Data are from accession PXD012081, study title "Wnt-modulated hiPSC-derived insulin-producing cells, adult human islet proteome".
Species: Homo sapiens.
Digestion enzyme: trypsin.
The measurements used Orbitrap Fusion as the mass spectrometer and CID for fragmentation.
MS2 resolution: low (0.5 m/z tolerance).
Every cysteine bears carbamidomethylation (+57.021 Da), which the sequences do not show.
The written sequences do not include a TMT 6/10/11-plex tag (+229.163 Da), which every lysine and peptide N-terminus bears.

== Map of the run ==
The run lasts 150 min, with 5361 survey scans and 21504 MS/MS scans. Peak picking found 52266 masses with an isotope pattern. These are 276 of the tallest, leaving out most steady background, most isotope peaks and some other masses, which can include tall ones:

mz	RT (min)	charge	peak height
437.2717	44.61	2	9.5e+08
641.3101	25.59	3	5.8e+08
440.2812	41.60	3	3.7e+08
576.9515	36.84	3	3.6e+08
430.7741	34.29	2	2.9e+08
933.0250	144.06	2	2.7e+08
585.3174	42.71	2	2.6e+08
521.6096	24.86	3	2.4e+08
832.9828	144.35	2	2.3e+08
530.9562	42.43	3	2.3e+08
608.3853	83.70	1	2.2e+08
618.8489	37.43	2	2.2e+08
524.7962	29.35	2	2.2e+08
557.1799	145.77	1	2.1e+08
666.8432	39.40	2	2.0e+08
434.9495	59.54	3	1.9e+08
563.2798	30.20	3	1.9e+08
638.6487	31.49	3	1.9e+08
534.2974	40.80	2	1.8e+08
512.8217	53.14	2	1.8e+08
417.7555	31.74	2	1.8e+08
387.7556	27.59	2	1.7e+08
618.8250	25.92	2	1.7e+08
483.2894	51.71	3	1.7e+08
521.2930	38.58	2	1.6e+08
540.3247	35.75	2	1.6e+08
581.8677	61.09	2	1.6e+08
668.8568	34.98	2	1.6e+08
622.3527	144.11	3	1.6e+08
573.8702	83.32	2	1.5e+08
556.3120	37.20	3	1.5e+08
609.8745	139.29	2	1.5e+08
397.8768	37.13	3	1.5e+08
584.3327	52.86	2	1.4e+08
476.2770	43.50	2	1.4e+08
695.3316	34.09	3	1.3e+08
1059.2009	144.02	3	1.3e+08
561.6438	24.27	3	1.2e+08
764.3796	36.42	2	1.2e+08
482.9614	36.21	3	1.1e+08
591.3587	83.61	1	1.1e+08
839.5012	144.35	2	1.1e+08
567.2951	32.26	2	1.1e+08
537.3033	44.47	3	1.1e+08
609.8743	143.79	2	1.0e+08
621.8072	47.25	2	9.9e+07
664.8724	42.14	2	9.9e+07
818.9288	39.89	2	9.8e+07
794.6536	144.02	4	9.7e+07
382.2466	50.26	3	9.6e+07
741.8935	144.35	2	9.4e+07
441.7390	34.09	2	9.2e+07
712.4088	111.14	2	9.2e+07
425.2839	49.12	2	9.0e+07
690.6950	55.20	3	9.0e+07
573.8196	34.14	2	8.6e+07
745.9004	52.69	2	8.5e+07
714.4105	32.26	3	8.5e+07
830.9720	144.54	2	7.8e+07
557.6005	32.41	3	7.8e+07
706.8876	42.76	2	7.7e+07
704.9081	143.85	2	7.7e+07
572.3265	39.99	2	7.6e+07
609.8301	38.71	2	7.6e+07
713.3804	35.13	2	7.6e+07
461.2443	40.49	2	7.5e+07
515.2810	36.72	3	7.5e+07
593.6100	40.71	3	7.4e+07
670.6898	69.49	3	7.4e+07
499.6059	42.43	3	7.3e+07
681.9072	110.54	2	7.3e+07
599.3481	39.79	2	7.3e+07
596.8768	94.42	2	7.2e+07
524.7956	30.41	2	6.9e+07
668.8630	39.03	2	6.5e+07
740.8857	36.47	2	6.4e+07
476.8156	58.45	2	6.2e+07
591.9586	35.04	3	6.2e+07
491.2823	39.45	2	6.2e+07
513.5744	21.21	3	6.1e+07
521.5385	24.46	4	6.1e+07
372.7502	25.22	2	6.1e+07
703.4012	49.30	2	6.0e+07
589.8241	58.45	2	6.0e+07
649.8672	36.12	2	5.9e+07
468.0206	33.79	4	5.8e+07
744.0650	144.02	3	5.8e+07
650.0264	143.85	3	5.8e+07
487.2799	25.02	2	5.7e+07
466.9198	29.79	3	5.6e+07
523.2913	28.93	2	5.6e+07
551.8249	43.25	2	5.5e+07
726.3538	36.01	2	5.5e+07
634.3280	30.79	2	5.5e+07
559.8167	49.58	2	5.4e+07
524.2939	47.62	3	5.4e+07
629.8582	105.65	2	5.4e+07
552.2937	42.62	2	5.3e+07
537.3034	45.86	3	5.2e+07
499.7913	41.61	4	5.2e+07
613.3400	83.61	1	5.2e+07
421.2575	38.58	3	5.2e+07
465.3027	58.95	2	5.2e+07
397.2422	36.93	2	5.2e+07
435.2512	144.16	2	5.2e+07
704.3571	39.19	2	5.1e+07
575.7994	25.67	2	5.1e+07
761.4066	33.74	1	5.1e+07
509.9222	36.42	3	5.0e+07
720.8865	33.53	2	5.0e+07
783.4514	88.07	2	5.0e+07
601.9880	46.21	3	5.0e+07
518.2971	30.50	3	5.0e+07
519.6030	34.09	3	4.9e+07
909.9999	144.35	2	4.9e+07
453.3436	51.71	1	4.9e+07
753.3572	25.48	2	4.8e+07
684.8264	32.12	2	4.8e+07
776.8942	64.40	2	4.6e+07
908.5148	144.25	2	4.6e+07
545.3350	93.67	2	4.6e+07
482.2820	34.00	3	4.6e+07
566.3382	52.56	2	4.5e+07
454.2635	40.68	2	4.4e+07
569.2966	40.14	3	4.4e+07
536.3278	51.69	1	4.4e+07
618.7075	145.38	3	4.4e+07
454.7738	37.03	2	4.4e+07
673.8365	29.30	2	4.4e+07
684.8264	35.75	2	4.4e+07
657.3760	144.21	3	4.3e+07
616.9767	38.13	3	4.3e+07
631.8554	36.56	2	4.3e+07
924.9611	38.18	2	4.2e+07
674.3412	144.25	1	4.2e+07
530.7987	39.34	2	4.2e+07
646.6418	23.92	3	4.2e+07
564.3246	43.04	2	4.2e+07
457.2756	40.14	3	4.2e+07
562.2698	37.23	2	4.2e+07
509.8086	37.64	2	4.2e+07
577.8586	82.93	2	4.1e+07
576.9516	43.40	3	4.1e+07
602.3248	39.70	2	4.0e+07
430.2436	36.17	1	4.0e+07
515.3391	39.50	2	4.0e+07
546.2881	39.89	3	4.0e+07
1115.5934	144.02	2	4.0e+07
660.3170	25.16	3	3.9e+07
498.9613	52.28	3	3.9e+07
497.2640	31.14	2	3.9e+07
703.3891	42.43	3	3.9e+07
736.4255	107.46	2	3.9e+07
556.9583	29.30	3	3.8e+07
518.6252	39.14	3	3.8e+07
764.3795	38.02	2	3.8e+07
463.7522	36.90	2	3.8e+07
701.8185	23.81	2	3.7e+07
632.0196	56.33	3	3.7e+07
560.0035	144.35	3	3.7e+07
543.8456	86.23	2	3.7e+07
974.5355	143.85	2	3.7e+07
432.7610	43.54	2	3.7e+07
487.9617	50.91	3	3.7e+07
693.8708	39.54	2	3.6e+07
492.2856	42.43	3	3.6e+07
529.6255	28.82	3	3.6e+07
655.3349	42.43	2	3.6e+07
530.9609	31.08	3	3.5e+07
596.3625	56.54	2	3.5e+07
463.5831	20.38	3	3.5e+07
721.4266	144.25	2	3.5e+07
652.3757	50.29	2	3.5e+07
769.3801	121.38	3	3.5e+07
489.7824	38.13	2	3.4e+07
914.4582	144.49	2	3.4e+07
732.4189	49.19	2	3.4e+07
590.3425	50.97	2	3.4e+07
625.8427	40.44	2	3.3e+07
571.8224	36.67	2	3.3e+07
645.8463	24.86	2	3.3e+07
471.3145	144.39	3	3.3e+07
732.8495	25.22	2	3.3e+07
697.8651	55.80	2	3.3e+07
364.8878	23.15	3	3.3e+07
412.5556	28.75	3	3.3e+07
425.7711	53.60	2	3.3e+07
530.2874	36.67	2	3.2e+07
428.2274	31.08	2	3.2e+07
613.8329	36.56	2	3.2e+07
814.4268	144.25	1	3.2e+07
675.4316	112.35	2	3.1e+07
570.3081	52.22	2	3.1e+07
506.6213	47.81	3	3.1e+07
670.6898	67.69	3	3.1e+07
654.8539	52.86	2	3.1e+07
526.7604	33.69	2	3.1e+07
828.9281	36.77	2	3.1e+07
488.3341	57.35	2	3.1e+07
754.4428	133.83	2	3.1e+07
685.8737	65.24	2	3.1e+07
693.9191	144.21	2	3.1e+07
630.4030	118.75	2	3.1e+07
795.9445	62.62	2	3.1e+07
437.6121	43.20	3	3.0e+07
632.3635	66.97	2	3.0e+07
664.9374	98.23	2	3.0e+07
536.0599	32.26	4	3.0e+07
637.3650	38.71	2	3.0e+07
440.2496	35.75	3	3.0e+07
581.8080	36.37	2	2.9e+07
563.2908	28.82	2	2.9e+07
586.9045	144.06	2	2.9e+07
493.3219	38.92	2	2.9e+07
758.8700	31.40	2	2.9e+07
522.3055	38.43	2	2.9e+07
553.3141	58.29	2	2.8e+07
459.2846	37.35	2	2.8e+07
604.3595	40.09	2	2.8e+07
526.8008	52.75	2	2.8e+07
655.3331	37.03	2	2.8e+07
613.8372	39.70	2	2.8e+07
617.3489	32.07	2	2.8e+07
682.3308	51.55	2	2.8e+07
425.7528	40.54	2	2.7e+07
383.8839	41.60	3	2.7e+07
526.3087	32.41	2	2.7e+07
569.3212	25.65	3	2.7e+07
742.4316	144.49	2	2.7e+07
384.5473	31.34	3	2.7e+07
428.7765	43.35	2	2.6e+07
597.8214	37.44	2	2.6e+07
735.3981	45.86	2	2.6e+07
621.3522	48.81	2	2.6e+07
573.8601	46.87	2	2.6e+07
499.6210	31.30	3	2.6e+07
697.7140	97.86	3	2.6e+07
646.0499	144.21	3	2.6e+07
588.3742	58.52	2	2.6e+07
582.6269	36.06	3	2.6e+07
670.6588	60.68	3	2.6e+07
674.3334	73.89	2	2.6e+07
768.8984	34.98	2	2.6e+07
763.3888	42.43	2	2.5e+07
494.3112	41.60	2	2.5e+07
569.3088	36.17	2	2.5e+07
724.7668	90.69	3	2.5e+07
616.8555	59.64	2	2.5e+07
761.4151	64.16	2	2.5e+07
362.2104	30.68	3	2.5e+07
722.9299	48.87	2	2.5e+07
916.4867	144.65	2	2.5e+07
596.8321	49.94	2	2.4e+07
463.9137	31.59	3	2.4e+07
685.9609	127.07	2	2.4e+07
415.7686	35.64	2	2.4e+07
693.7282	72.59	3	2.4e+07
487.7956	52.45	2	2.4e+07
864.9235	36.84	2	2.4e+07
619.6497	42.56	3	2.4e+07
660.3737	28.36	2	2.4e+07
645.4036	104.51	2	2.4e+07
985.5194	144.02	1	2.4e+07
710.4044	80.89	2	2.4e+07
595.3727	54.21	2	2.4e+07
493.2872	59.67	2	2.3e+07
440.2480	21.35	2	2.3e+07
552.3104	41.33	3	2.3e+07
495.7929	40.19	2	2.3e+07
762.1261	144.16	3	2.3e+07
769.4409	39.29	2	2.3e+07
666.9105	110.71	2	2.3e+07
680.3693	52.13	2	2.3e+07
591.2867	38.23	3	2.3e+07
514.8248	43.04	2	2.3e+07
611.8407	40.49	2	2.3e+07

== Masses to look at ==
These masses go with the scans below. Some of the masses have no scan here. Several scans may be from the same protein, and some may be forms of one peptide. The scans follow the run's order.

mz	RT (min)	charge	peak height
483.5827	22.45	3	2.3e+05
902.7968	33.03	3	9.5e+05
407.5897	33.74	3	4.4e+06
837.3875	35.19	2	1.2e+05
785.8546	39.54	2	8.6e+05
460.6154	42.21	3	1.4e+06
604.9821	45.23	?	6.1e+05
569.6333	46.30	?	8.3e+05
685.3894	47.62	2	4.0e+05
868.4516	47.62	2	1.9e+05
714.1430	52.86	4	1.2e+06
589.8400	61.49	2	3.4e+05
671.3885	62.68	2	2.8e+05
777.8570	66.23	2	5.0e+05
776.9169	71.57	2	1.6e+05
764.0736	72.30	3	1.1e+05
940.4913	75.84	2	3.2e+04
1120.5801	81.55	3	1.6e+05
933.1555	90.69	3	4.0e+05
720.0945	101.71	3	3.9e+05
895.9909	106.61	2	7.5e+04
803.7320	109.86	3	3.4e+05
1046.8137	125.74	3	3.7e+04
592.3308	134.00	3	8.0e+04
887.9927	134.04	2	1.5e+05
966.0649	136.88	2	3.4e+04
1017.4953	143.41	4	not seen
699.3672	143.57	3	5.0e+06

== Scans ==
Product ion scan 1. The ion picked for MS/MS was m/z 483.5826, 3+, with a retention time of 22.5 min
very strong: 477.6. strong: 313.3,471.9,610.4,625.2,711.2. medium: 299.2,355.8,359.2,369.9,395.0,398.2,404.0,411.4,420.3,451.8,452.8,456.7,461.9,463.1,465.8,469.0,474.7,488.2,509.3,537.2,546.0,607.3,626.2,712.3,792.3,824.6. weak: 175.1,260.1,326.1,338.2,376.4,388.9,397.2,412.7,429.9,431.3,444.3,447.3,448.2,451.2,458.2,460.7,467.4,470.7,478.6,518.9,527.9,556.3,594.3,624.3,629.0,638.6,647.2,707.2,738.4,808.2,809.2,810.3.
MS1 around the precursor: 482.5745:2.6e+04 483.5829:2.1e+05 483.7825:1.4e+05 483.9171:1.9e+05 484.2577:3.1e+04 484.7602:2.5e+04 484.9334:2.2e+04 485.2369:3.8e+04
Assigned peaks: 477.6 prec-H2O+++, 313.3 b3++, 711.2 y6, 625.2 b3, 610.4 y5, 420.3 b5++, 369.9 b4++, 461.9 b6-H2O++, 411.4 b5-H2O++, 712.3 y6 iso1, 395.0 y3, 824.6 y7, 509.3 y4, 626.2 b3 iso1, 359.2 b1, 488.2 b2, 412.7 y7++, 175.1 y1, 338.2 y2, 738.4 b4
Possible identities:
1) EEHLTTNGYR	99%
Protein: Sortilin (SORT1, Q99523)

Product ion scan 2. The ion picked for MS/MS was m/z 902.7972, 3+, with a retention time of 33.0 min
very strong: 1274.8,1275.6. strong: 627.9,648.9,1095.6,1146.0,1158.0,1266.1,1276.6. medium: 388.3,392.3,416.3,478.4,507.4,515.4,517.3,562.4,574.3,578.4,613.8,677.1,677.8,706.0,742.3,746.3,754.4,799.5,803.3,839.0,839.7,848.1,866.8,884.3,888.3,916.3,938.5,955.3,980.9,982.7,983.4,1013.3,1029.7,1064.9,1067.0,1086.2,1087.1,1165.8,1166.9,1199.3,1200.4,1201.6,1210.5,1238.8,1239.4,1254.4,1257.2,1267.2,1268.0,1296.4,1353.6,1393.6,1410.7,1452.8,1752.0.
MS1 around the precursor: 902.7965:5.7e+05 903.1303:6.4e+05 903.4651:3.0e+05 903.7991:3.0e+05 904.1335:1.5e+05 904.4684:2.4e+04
Assigned peaks: 1146.0 y22++, 648.9 y11++, 627.9 b11++, 1095.6 y21++, 706.0 b13++, 1353.6 y12 or b12, 1067.0 y20++, 677.1 y12++ or b12++, 938.5 b8-NH3, 1199.3 y10, 515.4 y8++, 416.3 b2, 980.9 b19++, 1210.5 y23++, 1410.7 b13, 839.7 b16++, 1296.4 y11, 754.4 b14++, 574.3 b4, 1165.8 b23++, 742.3 b6, 1254.4 b11, 746.3 y5, 1452.8 y13, 916.3 y7, 955.3 b8, 1393.6 b13-NH3, 517.3 b3, 983.4 y18++, 799.5 b7, 803.3 y6, 478.4 b8++, 388.3 a2, 1201.6 y23-H2O++, 1200.4 y10 iso1, 562.4 y3, 1752.0 y16
Possible identities:
1) GETGPAGRP[Oxidation]GEVGPP[Oxidation]GP[Oxidation]P[Oxidation]GP[Oxidation]AGEK	75%
Protein: Collagen alpha-1(I) chain (COL1A1, P02452), if the peptide is right

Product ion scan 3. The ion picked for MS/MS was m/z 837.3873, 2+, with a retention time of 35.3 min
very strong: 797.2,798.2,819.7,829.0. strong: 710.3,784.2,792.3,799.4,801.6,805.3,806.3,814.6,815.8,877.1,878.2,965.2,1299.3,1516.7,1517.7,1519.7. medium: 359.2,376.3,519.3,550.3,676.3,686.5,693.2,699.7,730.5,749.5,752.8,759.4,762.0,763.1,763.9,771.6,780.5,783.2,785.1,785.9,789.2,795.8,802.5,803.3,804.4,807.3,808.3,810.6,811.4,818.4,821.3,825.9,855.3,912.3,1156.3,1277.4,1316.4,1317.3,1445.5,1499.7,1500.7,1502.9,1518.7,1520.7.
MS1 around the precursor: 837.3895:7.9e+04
Assigned peaks: 829.0 prec-NH3++, 797.2 y4, 877.1 b5, 762.0 b4, 376.3 y1, 912.3 y5, 359.2 b1 or y1-NH3, 763.1 b4 iso1
Possible identities:
1) ECNEDCNFK	98%
Protein: Fibroblast growth factor 7 (FGF7, P21781)

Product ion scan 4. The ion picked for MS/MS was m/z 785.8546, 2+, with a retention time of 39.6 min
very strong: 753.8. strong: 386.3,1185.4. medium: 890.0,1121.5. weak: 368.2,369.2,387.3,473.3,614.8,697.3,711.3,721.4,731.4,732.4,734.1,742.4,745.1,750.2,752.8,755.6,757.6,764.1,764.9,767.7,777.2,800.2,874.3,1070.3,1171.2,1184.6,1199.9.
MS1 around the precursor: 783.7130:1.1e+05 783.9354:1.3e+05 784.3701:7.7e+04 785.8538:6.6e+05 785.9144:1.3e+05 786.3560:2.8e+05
Assigned peaks: 1185.4 b7, 386.3 y3, 387.3 y3 iso1
Possible identities:
1) CM[Oxidation]CPLYDPNR	90%
Protein: Gigaxonin (GAN, Q9H2C0)

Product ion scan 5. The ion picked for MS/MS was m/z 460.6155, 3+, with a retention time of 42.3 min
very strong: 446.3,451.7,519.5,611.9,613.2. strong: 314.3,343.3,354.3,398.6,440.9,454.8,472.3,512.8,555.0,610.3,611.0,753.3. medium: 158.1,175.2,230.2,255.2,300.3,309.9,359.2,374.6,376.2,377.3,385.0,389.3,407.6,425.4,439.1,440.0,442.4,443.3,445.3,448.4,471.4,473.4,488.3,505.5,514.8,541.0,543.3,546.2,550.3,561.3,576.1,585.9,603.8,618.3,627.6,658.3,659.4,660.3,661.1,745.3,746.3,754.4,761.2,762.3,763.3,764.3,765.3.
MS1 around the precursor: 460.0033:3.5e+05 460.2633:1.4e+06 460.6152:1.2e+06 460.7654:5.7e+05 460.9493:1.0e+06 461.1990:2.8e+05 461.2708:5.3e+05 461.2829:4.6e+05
Assigned peaks: 519.5 y9++ or b7++, 314.3 b3++, 555.0 b8++, 343.3 b1 or y3, 753.3 y7, 472.3 y4, 543.3 y5, 175.2 y1, 471.4 b2, 377.3 y7++, 754.4 y7 iso1, 255.2 y2-NH3, 158.1 y1-NH3, 627.6 b3
Possible identities:
1) LQRPLAEAPR	99%
Protein: Peroxisomal leader peptide-processing protease (TYSND1, Q2T9J0)

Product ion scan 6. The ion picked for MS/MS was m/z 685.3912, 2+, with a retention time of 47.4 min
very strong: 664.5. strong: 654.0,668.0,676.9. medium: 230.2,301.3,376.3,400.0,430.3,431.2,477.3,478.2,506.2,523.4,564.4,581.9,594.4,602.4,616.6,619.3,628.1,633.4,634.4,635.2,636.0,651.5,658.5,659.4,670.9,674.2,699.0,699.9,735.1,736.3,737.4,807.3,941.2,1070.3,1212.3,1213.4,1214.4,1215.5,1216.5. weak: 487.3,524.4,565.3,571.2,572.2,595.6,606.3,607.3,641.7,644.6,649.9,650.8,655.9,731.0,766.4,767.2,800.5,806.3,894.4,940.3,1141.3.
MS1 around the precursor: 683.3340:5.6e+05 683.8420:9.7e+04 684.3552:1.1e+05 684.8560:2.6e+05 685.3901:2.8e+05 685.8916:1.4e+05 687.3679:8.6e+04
Assigned peaks: 376.3 y1, 430.3 b2, 564.4 y3, 634.4 b4, 301.3 b1, 477.3 y2, 487.3 b3
Possible identities:
1) AEGFTASTK	99%
Protein: Inactive carboxypeptidase-like protein X2 (CPXM2, Q8N436)

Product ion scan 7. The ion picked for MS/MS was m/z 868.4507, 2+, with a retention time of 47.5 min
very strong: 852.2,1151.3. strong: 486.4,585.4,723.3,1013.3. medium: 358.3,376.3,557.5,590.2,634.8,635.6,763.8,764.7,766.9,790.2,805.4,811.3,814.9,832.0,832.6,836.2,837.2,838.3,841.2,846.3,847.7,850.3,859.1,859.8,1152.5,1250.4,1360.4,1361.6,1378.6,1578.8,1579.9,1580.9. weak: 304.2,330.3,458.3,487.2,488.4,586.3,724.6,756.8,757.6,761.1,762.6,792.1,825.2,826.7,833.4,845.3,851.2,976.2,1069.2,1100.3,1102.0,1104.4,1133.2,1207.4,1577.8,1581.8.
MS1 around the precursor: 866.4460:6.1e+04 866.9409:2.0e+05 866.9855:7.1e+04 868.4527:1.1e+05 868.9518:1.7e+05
Assigned peaks: 1151.3 y8, 486.4 b2, 723.3 y4, 585.4 b3, 1013.3 b7, 557.5 a3, 358.3 b1 or y1-H2O, 1152.5 y8 iso1, 1250.4 y9, 838.3 y5, 1360.4 b10, 376.3 y1, 1378.6 y10, 1100.3 b8, 586.3 b3 iso1, 458.3 a2, 330.3 a1
Possible identities:
1) QQVPSEDSMEK	99%
Protein: Kinesin-like protein KIF20A (KIF20A, O95235)

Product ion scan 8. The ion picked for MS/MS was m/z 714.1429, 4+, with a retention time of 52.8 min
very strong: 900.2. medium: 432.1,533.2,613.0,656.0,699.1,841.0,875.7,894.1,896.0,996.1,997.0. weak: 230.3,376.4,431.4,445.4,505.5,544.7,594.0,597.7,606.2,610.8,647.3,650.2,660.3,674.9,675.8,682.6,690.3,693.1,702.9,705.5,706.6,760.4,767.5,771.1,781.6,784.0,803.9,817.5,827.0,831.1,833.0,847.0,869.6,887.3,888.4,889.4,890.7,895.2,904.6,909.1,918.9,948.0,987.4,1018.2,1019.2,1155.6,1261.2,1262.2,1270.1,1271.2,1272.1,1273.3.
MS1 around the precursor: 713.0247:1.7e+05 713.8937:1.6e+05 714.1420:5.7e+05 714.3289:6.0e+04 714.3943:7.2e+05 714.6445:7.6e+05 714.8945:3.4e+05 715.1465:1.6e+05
Assigned peaks: 432.1 y3++, 613.0 y10+++, 781.6 b10++, 889.4 b6, 803.9 y15+++, 376.4 y1, 760.4 b5, 831.1 b11++, 918.9 y10++
Possible identities:
1) SQVSEEEGKEVESDKEK	99%
Protein: Protein 4.1 (EPB41, P11171)

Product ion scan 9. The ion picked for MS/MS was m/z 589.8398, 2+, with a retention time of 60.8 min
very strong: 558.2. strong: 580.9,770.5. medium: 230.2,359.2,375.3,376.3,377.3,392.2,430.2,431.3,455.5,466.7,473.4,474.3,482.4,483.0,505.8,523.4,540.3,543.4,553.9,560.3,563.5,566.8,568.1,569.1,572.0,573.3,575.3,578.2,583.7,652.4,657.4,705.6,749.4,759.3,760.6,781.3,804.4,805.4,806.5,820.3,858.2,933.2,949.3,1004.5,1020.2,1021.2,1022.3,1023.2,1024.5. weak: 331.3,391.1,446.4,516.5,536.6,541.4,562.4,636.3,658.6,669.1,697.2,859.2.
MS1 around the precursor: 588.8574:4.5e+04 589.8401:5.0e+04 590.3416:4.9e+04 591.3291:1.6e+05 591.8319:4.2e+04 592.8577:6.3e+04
Assigned peaks: 580.9 prec-H2O++, 770.5 b5, 657.4 b4, 430.2 b2, 1004.5 b7, 820.3 y7, 375.3 y6++, 359.2 b1, 543.4 b3, 749.4 y6, 392.2 y3-NH3, 431.3 b2 iso1, 331.3 a1, 636.3 y5, 391.1 y3-H2O
Possible identities:
1) EALNIYAR	99%
Protein: Tetratricopeptide repeat protein 7B (TTC7B, Q86TV6)

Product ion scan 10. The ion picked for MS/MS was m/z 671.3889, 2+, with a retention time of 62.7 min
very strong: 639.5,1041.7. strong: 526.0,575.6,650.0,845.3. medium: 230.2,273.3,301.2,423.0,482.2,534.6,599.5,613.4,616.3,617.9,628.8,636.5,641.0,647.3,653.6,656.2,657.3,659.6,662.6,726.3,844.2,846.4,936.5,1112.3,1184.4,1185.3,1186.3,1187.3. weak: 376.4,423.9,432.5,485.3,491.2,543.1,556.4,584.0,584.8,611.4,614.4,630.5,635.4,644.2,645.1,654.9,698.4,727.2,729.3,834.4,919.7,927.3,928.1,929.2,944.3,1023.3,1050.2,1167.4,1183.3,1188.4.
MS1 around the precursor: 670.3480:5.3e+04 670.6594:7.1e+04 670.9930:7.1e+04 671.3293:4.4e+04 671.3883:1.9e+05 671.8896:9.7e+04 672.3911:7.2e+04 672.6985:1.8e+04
Assigned peaks: 1041.7 y10, 662.6 prec-H2O++, 301.2 b1, 726.3 b5, 616.3 y6, 613.4 b4, 273.3 a1, 936.5 b7, 727.2 b5 iso1, 614.4 b4 iso1, 698.4 a5, 485.3 b3
Possible identities:
1) APSQLPLSGSR	99%
Protein: Kinesin-like protein KIFC1 (KIFC1, Q9BW19)

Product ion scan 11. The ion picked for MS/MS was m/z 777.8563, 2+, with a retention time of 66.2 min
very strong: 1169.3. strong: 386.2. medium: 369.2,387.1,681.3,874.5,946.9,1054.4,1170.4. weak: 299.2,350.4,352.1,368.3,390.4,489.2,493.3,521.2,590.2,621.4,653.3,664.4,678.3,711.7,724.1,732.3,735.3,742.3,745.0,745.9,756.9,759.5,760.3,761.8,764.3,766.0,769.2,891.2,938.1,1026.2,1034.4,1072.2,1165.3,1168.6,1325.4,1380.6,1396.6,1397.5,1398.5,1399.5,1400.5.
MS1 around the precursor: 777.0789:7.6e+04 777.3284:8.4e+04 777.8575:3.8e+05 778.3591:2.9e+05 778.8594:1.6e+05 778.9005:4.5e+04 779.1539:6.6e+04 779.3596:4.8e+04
Assigned peaks: 386.2 y3, 681.3 b3, 1054.4 b6, 387.1 y3 iso1, 874.5 y7, 369.2 y3-NH3, 1034.4 y8, 368.3 y3-H2O, 521.2 b2, 760.3 b4-H2O, 653.3 a3, 1380.6 b9
Possible identities:
1) CMCPLYDPNR	99%
Protein: Gigaxonin (GAN, Q9H2C0)

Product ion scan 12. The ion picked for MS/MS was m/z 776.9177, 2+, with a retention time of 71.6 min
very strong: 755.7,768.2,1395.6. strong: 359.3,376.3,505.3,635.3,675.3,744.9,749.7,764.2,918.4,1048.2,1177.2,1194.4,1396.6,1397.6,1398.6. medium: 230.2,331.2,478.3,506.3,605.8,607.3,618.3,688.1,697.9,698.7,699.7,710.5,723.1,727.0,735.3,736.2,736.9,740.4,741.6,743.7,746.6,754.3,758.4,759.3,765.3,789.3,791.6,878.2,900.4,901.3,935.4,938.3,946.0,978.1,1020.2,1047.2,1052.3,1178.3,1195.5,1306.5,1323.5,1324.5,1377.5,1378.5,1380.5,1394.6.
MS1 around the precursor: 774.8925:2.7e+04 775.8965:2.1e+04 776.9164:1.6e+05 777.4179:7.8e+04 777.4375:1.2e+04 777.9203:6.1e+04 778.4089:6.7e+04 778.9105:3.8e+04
Assigned peaks: 768.2 prec-H2O++, 1194.4 y8, 1177.2 b8, 376.3 y1, 635.3 b3, 675.3 y4, 918.4 y6, 764.2 b4, 1048.2 b7, 359.3 b1 or y1-NH3, 505.3 y2, 789.3 y5, 1195.5 y8 iso1, 1047.2 y7, 878.2 b5, 935.4 b6, 607.3 a3, 900.4 y6-H2O, 331.2 a1, 1178.3 b8 iso1, 765.3 b4 iso1, 901.3 y6-H2O iso1, 618.3 y3, 478.3 a2
Possible identities:
1) EFEENGLEK	99%
Protein: 17S U2 SnRNP complex component HTATSF1 (HTATSF1, O43719)

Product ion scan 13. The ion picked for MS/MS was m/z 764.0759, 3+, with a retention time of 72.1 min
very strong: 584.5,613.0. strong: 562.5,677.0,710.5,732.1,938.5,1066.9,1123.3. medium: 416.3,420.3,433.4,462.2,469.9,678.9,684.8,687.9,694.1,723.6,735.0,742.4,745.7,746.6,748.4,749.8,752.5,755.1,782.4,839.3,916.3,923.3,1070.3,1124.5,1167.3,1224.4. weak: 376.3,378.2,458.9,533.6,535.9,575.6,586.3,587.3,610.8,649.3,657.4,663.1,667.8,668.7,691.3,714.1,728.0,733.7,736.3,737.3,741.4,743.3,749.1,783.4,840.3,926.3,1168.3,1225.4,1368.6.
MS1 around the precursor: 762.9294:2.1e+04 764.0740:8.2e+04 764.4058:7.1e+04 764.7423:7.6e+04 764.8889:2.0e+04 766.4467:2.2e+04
Assigned peaks: 584.5 y10++, 613.0 y11++, 562.5 b10++, 938.5 b8 or y18++, 1123.3 b10, 677.0 y12++, 755.1 y14++, 1124.5 b10 iso1, 782.4 b6, 748.4 y5, 916.3 y7, 1167.3 y10, 1224.4 y11, 1070.3 y9, 839.3 b7, 687.9 b13++, 736.3 b14++, 610.8 b11++, 1168.3 y10 iso1, 376.3 y1, 783.4 b6 iso1, 691.3 y4, 1225.4 y11 iso1, 840.3 b7 iso1
Possible identities:
1) GEP[Oxidation]GPVGVQGPPGPAGEEGK	70%
Protein: Collagen alpha-1(I) chain (COL1A1, P02452), if the peptide is right

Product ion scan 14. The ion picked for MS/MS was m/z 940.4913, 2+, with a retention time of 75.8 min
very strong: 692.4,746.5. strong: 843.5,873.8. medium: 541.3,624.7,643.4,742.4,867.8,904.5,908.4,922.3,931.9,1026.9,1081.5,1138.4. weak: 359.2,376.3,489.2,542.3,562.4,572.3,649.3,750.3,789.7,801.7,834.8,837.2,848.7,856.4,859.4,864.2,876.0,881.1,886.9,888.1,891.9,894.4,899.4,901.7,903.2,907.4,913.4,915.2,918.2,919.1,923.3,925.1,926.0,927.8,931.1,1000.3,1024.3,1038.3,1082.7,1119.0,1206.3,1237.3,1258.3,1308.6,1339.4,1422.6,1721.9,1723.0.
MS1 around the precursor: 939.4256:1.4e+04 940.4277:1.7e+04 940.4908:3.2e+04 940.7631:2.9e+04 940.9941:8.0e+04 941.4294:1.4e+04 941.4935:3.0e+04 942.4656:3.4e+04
Assigned peaks: 1138.4 y7, 742.4 b5, 643.4 b4, 1422.6 y10, 572.3 b3, 1024.3 y6, 864.2 y5, 1308.6 y9, 649.3 y3, 856.4 b6, 376.3 y1, 562.4 y2, 750.3 y4
Possible identities:
1) EVNAVNCNTSWK	90%
Protein: Inositol 1,4,5-trisphosphate-gated calcium channel ITPR2 (ITPR2, Q14571)

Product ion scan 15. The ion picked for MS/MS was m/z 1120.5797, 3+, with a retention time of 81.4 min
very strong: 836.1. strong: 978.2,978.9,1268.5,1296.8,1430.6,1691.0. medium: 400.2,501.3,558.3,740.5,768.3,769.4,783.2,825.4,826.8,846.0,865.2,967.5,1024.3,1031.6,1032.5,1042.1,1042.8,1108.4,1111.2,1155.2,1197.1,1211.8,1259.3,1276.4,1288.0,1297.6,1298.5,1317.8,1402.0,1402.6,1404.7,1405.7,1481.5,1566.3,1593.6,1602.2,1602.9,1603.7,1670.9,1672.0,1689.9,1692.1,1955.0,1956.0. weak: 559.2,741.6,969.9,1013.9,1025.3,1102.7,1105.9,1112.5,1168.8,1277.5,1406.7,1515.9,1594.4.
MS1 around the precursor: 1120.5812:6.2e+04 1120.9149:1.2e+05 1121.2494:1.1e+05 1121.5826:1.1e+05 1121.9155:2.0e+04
Assigned peaks: nothing assigned
Possible identities: no confident match

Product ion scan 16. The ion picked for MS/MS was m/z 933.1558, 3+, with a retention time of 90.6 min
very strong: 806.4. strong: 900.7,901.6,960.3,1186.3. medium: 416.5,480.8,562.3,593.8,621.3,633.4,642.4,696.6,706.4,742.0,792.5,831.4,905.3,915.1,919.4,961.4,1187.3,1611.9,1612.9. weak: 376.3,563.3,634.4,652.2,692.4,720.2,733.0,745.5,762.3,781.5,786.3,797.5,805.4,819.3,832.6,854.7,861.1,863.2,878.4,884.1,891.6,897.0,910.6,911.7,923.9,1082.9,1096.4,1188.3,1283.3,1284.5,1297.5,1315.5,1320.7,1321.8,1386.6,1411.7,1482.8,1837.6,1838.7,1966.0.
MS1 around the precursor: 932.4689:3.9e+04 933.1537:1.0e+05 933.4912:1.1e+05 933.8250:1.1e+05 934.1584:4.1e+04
Assigned peaks: 806.4 b10++, 1186.3 y8, 960.3 y6 or b4, 742.0 b9++, 1187.3 y8 iso1, 706.4 b8++, 919.4 y14++ or b12++, 831.4 b3, 416.5 b3++, 1611.9 b10, 480.8 b4++ or y6++, 593.8 y8++, 642.4 b7++, 633.4 y3, 562.3 y2, 1612.9 b10 iso1, 376.3 y1, 1386.6 y10, 1315.5 y9, 762.3 y4, 1082.9 b15++, 1482.8 b9, 563.3 y2 iso1, 1411.7 b8, 634.4 y3 iso1
Possible identities:
1) KEDEPPEQAEPEPTEAWK	99%
Protein: Protein 4.1 (EPB41, P11171)

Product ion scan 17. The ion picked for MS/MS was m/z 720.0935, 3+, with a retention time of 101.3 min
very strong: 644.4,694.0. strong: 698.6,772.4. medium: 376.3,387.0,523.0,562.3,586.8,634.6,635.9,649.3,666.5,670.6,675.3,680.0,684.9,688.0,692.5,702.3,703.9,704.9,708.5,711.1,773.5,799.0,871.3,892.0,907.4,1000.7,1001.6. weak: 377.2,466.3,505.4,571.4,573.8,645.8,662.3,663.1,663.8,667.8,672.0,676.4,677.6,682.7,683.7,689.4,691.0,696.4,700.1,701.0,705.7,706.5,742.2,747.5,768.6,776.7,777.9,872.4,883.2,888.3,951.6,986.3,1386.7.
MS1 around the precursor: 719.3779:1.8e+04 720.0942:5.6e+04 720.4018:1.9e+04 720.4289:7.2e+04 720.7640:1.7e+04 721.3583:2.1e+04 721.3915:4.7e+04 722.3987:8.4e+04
Assigned peaks: 644.4 b7++, 694.0 b8++, 772.4 y5, 702.3 b2, 586.8 b6++, 871.3 y6, 562.3 y3, 684.9 b8-H2O++, 376.3 y1, 773.5 y5 iso1, 907.4 y12++, 675.3 y4, 892.0 b12++, 799.0 b10++, 466.3 b4++, 872.4 y6 iso1, 676.4 y4 iso1, 1386.7 b8, 505.4 y2, 377.2 y1 iso1
Possible identities:
1) DKTQLQDVPLGEK	99%
Protein: Lysine-specific histone demethylase 2 (KDM1B, Q8NB78)

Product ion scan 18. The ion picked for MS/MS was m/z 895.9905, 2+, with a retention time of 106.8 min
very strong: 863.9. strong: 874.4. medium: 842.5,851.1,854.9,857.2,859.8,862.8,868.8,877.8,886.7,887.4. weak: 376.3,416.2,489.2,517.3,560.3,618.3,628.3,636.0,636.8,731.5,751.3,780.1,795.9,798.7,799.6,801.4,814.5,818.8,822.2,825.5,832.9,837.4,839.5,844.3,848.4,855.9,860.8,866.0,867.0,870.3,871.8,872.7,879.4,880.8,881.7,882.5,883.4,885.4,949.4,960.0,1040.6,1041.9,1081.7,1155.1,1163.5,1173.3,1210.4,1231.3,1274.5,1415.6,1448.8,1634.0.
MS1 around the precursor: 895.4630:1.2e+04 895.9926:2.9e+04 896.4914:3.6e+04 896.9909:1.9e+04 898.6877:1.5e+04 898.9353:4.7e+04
Assigned peaks: 842.5 b6, 949.4 y6, 1274.5 y9, 376.3 y1
Possible identities:
1) GETPLDM[Oxidation]ALQNK	90%
Protein: Palmitoyltransferase ZDHHC13 (ZDHHC13, Q8IUH4)

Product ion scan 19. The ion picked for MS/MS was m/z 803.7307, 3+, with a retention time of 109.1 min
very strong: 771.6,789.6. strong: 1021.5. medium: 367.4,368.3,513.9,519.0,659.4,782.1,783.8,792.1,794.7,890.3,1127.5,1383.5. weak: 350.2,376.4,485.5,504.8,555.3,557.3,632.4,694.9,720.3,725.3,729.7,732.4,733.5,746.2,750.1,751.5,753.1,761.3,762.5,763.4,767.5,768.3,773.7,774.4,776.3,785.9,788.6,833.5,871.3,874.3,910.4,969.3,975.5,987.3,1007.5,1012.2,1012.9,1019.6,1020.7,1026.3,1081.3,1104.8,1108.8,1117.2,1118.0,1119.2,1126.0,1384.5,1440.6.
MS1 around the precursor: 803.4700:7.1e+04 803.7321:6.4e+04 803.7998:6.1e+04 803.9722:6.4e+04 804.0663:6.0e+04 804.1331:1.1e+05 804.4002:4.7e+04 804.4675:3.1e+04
Assigned peaks: 1021.5 b7 or b14++, 513.9 y7++, 1127.5 b16++, 1383.5 b10, 833.5 b5, 1384.5 b10 iso1, 1108.8 b8, 720.3 b4, 725.3 y4, 694.9 y10++, 557.3 b3, 1440.6 b11
Possible identities:
1) QAQYLGMSCDGPFKPDH	99%
Protein: Adenosylhomocysteinase (AHCY, P23526)

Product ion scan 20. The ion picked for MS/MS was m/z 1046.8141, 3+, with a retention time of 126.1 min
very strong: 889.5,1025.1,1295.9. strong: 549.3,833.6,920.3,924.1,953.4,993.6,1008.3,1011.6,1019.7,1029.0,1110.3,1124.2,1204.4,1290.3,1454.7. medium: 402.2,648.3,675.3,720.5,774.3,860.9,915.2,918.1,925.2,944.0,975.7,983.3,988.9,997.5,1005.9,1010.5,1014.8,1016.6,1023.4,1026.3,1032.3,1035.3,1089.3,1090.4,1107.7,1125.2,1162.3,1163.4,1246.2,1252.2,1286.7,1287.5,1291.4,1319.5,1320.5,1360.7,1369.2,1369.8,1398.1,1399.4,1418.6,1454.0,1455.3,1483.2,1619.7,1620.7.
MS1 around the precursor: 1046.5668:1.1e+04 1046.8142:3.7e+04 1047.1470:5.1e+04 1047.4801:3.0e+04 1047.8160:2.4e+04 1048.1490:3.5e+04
Assigned peaks: 1295.9 b22++, 833.6 y8, 1110.3 b18++, 549.3 y5, 924.1 b6, 920.3 y9, 1008.3 y19++, 1290.3 y13, 1124.2 b8, 953.4 b15++, 1291.4 y13 iso1, 402.2 y4, 1252.2 b9 or y24-NH3++, 925.2 b6 iso1, 983.3 a7, 944.0 y18++, 1620.7 b12 iso1, 1162.3 y11, 988.9 b16++, 648.3 y6, 1369.2 b23++, 1619.7 b12, 1125.2 b8 iso1, 1454.0 b25++, 1399.4 b10, 1163.4 y11 iso1, 1246.2 b21++, 860.9 b13++, 1418.6 y14
Possible identities:
1) CDNSSMSLQM[Oxidation]GYTQGANQSGQVFGLGR	98%
Protein: Calponin-2 (CNN2, Q99439)

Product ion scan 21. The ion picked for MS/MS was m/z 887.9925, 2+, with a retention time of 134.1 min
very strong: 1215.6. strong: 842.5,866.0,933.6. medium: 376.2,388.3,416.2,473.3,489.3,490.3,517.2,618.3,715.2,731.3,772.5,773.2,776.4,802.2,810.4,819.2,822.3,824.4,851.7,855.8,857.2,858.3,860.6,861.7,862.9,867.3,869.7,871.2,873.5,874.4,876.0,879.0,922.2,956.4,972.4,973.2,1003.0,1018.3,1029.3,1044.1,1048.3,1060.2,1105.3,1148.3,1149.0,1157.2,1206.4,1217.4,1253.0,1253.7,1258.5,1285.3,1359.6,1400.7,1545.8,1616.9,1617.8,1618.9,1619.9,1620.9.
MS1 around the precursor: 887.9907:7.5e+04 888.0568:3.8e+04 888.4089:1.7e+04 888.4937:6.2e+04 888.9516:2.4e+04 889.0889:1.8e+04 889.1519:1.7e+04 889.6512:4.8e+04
Against scan 18, the neutral mass is about 16.00 Da lighter. Recurring here: that scan's b6 and y1. Moved by the same mass: that scan's y6 to 933.6, y9 to 1258.5.
Assigned peaks: 842.5 b6, 933.6 y6, 879.0 prec-H2O++, 1258.5 y9, 517.2 b3, 376.2 y1, 802.2 y5, 473.3 y2-NH3, 618.3 y3, 973.2 b7, 1359.6 y10, 731.3 y4, 416.2 b2, 490.3 y2, 489.3 a3, 388.3 a2, 824.4 b6-H2O
Possible identities:
1) GETPLDMALQNK	99%
Protein: Palmitoyltransferase ZDHHC13 (ZDHHC13, Q8IUH4)

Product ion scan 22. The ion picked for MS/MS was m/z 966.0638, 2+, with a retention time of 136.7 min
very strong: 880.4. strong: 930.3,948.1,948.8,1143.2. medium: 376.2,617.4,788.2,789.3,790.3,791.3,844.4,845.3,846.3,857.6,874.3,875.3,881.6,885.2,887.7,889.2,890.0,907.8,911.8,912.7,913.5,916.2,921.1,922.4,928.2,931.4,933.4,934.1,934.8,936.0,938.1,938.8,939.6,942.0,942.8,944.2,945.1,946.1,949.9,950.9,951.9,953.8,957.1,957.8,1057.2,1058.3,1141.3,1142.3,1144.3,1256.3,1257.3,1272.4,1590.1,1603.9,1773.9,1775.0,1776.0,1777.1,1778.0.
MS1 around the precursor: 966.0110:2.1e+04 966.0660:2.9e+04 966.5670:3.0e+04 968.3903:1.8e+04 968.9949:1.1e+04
Assigned peaks: 957.1 prec-H2O++, 617.4 y3, 788.2 b5, 845.3 b6, 376.2 y1, 857.6 y5-NH3
Possible identities:
1) LSTQEGLVQELQK	90%
Protein: Kinesin-like protein KIFC1 (KIFC1, Q9BW19)

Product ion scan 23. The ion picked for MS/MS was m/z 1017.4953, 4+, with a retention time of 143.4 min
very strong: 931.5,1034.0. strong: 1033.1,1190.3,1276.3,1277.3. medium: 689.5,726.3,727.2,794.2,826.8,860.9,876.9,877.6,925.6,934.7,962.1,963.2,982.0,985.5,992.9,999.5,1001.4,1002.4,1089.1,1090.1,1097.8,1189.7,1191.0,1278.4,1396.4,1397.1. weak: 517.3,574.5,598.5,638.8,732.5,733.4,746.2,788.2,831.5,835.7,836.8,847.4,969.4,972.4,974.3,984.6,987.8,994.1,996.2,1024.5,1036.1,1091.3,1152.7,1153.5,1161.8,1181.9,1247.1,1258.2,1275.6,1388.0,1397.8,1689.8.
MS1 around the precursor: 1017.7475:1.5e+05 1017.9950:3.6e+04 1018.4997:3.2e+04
Assigned peaks: 931.5 y20+++, 1276.3 b11, 1033.1 b8, 1277.3 b11 iso1, 1190.3 y16++, 1001.4 b18++, 1097.8 y14++, 1396.4 y20++, 826.8 y9++, 876.9 y10++, 962.1 b7, 835.7 b15-H2O++, 733.4 y2, 746.2 b5
Possible identities:
1) DGDTQTDAGGEPDSLGQQPTDTPYEWDLDKK	99%
Protein: 17S U2 SnRNP complex component HTATSF1 (HTATSF1, O43719)

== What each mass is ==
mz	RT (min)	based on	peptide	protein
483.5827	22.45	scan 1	EEHLTTNGYR	SORT1
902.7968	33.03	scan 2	GETGPAGRP[Oxidation]GEVGPP[Oxidation]GP[Oxidation]P[Oxidation]GP[Oxidation]AGEK (uncertain)	COL1A1, if the peptide is right
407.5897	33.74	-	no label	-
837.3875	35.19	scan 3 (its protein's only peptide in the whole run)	ECNEDCNFK	FGF7 (rests on one peptide)
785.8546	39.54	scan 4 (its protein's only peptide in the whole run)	CM[Oxidation]CPLYDPNR	GAN (rests on one peptide)
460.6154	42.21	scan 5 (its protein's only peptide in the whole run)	LQRPLAEAPR	TYSND1 (rests on one peptide)
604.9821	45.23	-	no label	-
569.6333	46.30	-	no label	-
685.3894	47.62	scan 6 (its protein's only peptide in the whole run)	AEGFTASTK	CPXM2 (rests on one peptide)
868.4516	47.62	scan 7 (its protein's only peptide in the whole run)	QQVPSEDSMEK	KIF20A (rests on one peptide)
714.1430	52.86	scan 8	SQVSEEEGKEVESDKEK	EPB41
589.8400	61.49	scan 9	EALNIYAR	TTC7B
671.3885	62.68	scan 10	APSQLPLSGSR	KIFC1
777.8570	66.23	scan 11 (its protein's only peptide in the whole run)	CMCPLYDPNR	GAN (rests on one peptide)
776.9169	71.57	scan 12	EFEENGLEK	HTATSF1
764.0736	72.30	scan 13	GEP[Oxidation]GPVGVQGPPGPAGEEGK (uncertain)	COL1A1, if the peptide is right
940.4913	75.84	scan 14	EVNAVNCNTSWK	ITPR2
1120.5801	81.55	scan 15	no label	-
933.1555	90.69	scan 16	KEDEPPEQAEPEPTEAWK	EPB41
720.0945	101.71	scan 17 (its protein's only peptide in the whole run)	DKTQLQDVPLGEK	KDM1B (rests on one peptide)
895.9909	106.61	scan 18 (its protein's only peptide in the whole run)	GETPLDM[Oxidation]ALQNK	ZDHHC13 (rests on one peptide)
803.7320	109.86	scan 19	QAQYLGMSCDGPFKPDH	AHCY
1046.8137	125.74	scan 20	CDNSSMSLQM[Oxidation]GYTQGANQSGQVFGLGR	CNN2
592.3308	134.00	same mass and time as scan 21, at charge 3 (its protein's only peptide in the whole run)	GETPLDMALQNK	ZDHHC13 (rests on one peptide)
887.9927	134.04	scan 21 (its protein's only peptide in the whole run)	GETPLDMALQNK	ZDHHC13 (rests on one peptide)
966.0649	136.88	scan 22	LSTQEGLVQELQK	KIFC1
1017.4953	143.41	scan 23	DGDTQTDAGGEPDSLGQQPTDTPYEWDLDKK	HTATSF1
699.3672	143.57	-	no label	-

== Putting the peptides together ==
- Scans 8 and 16: 2 peptides of Protein 4.1 (EPB41, P11171). These scans cover residues 92-108 and 598-615 of its 864 residues.
- Scans 10 and 22: 2 peptides of Kinesin-like protein KIFC1 (KIFC1, Q9BW19). These scans cover residues 24-34 and 220-232 of its 673 residues.
- Scans 12 and 23: 2 peptides of 17S U2 SnRNP complex component HTATSF1 (HTATSF1, O43719). These scans cover residues 27-57 and 564-572 of its 755 residues.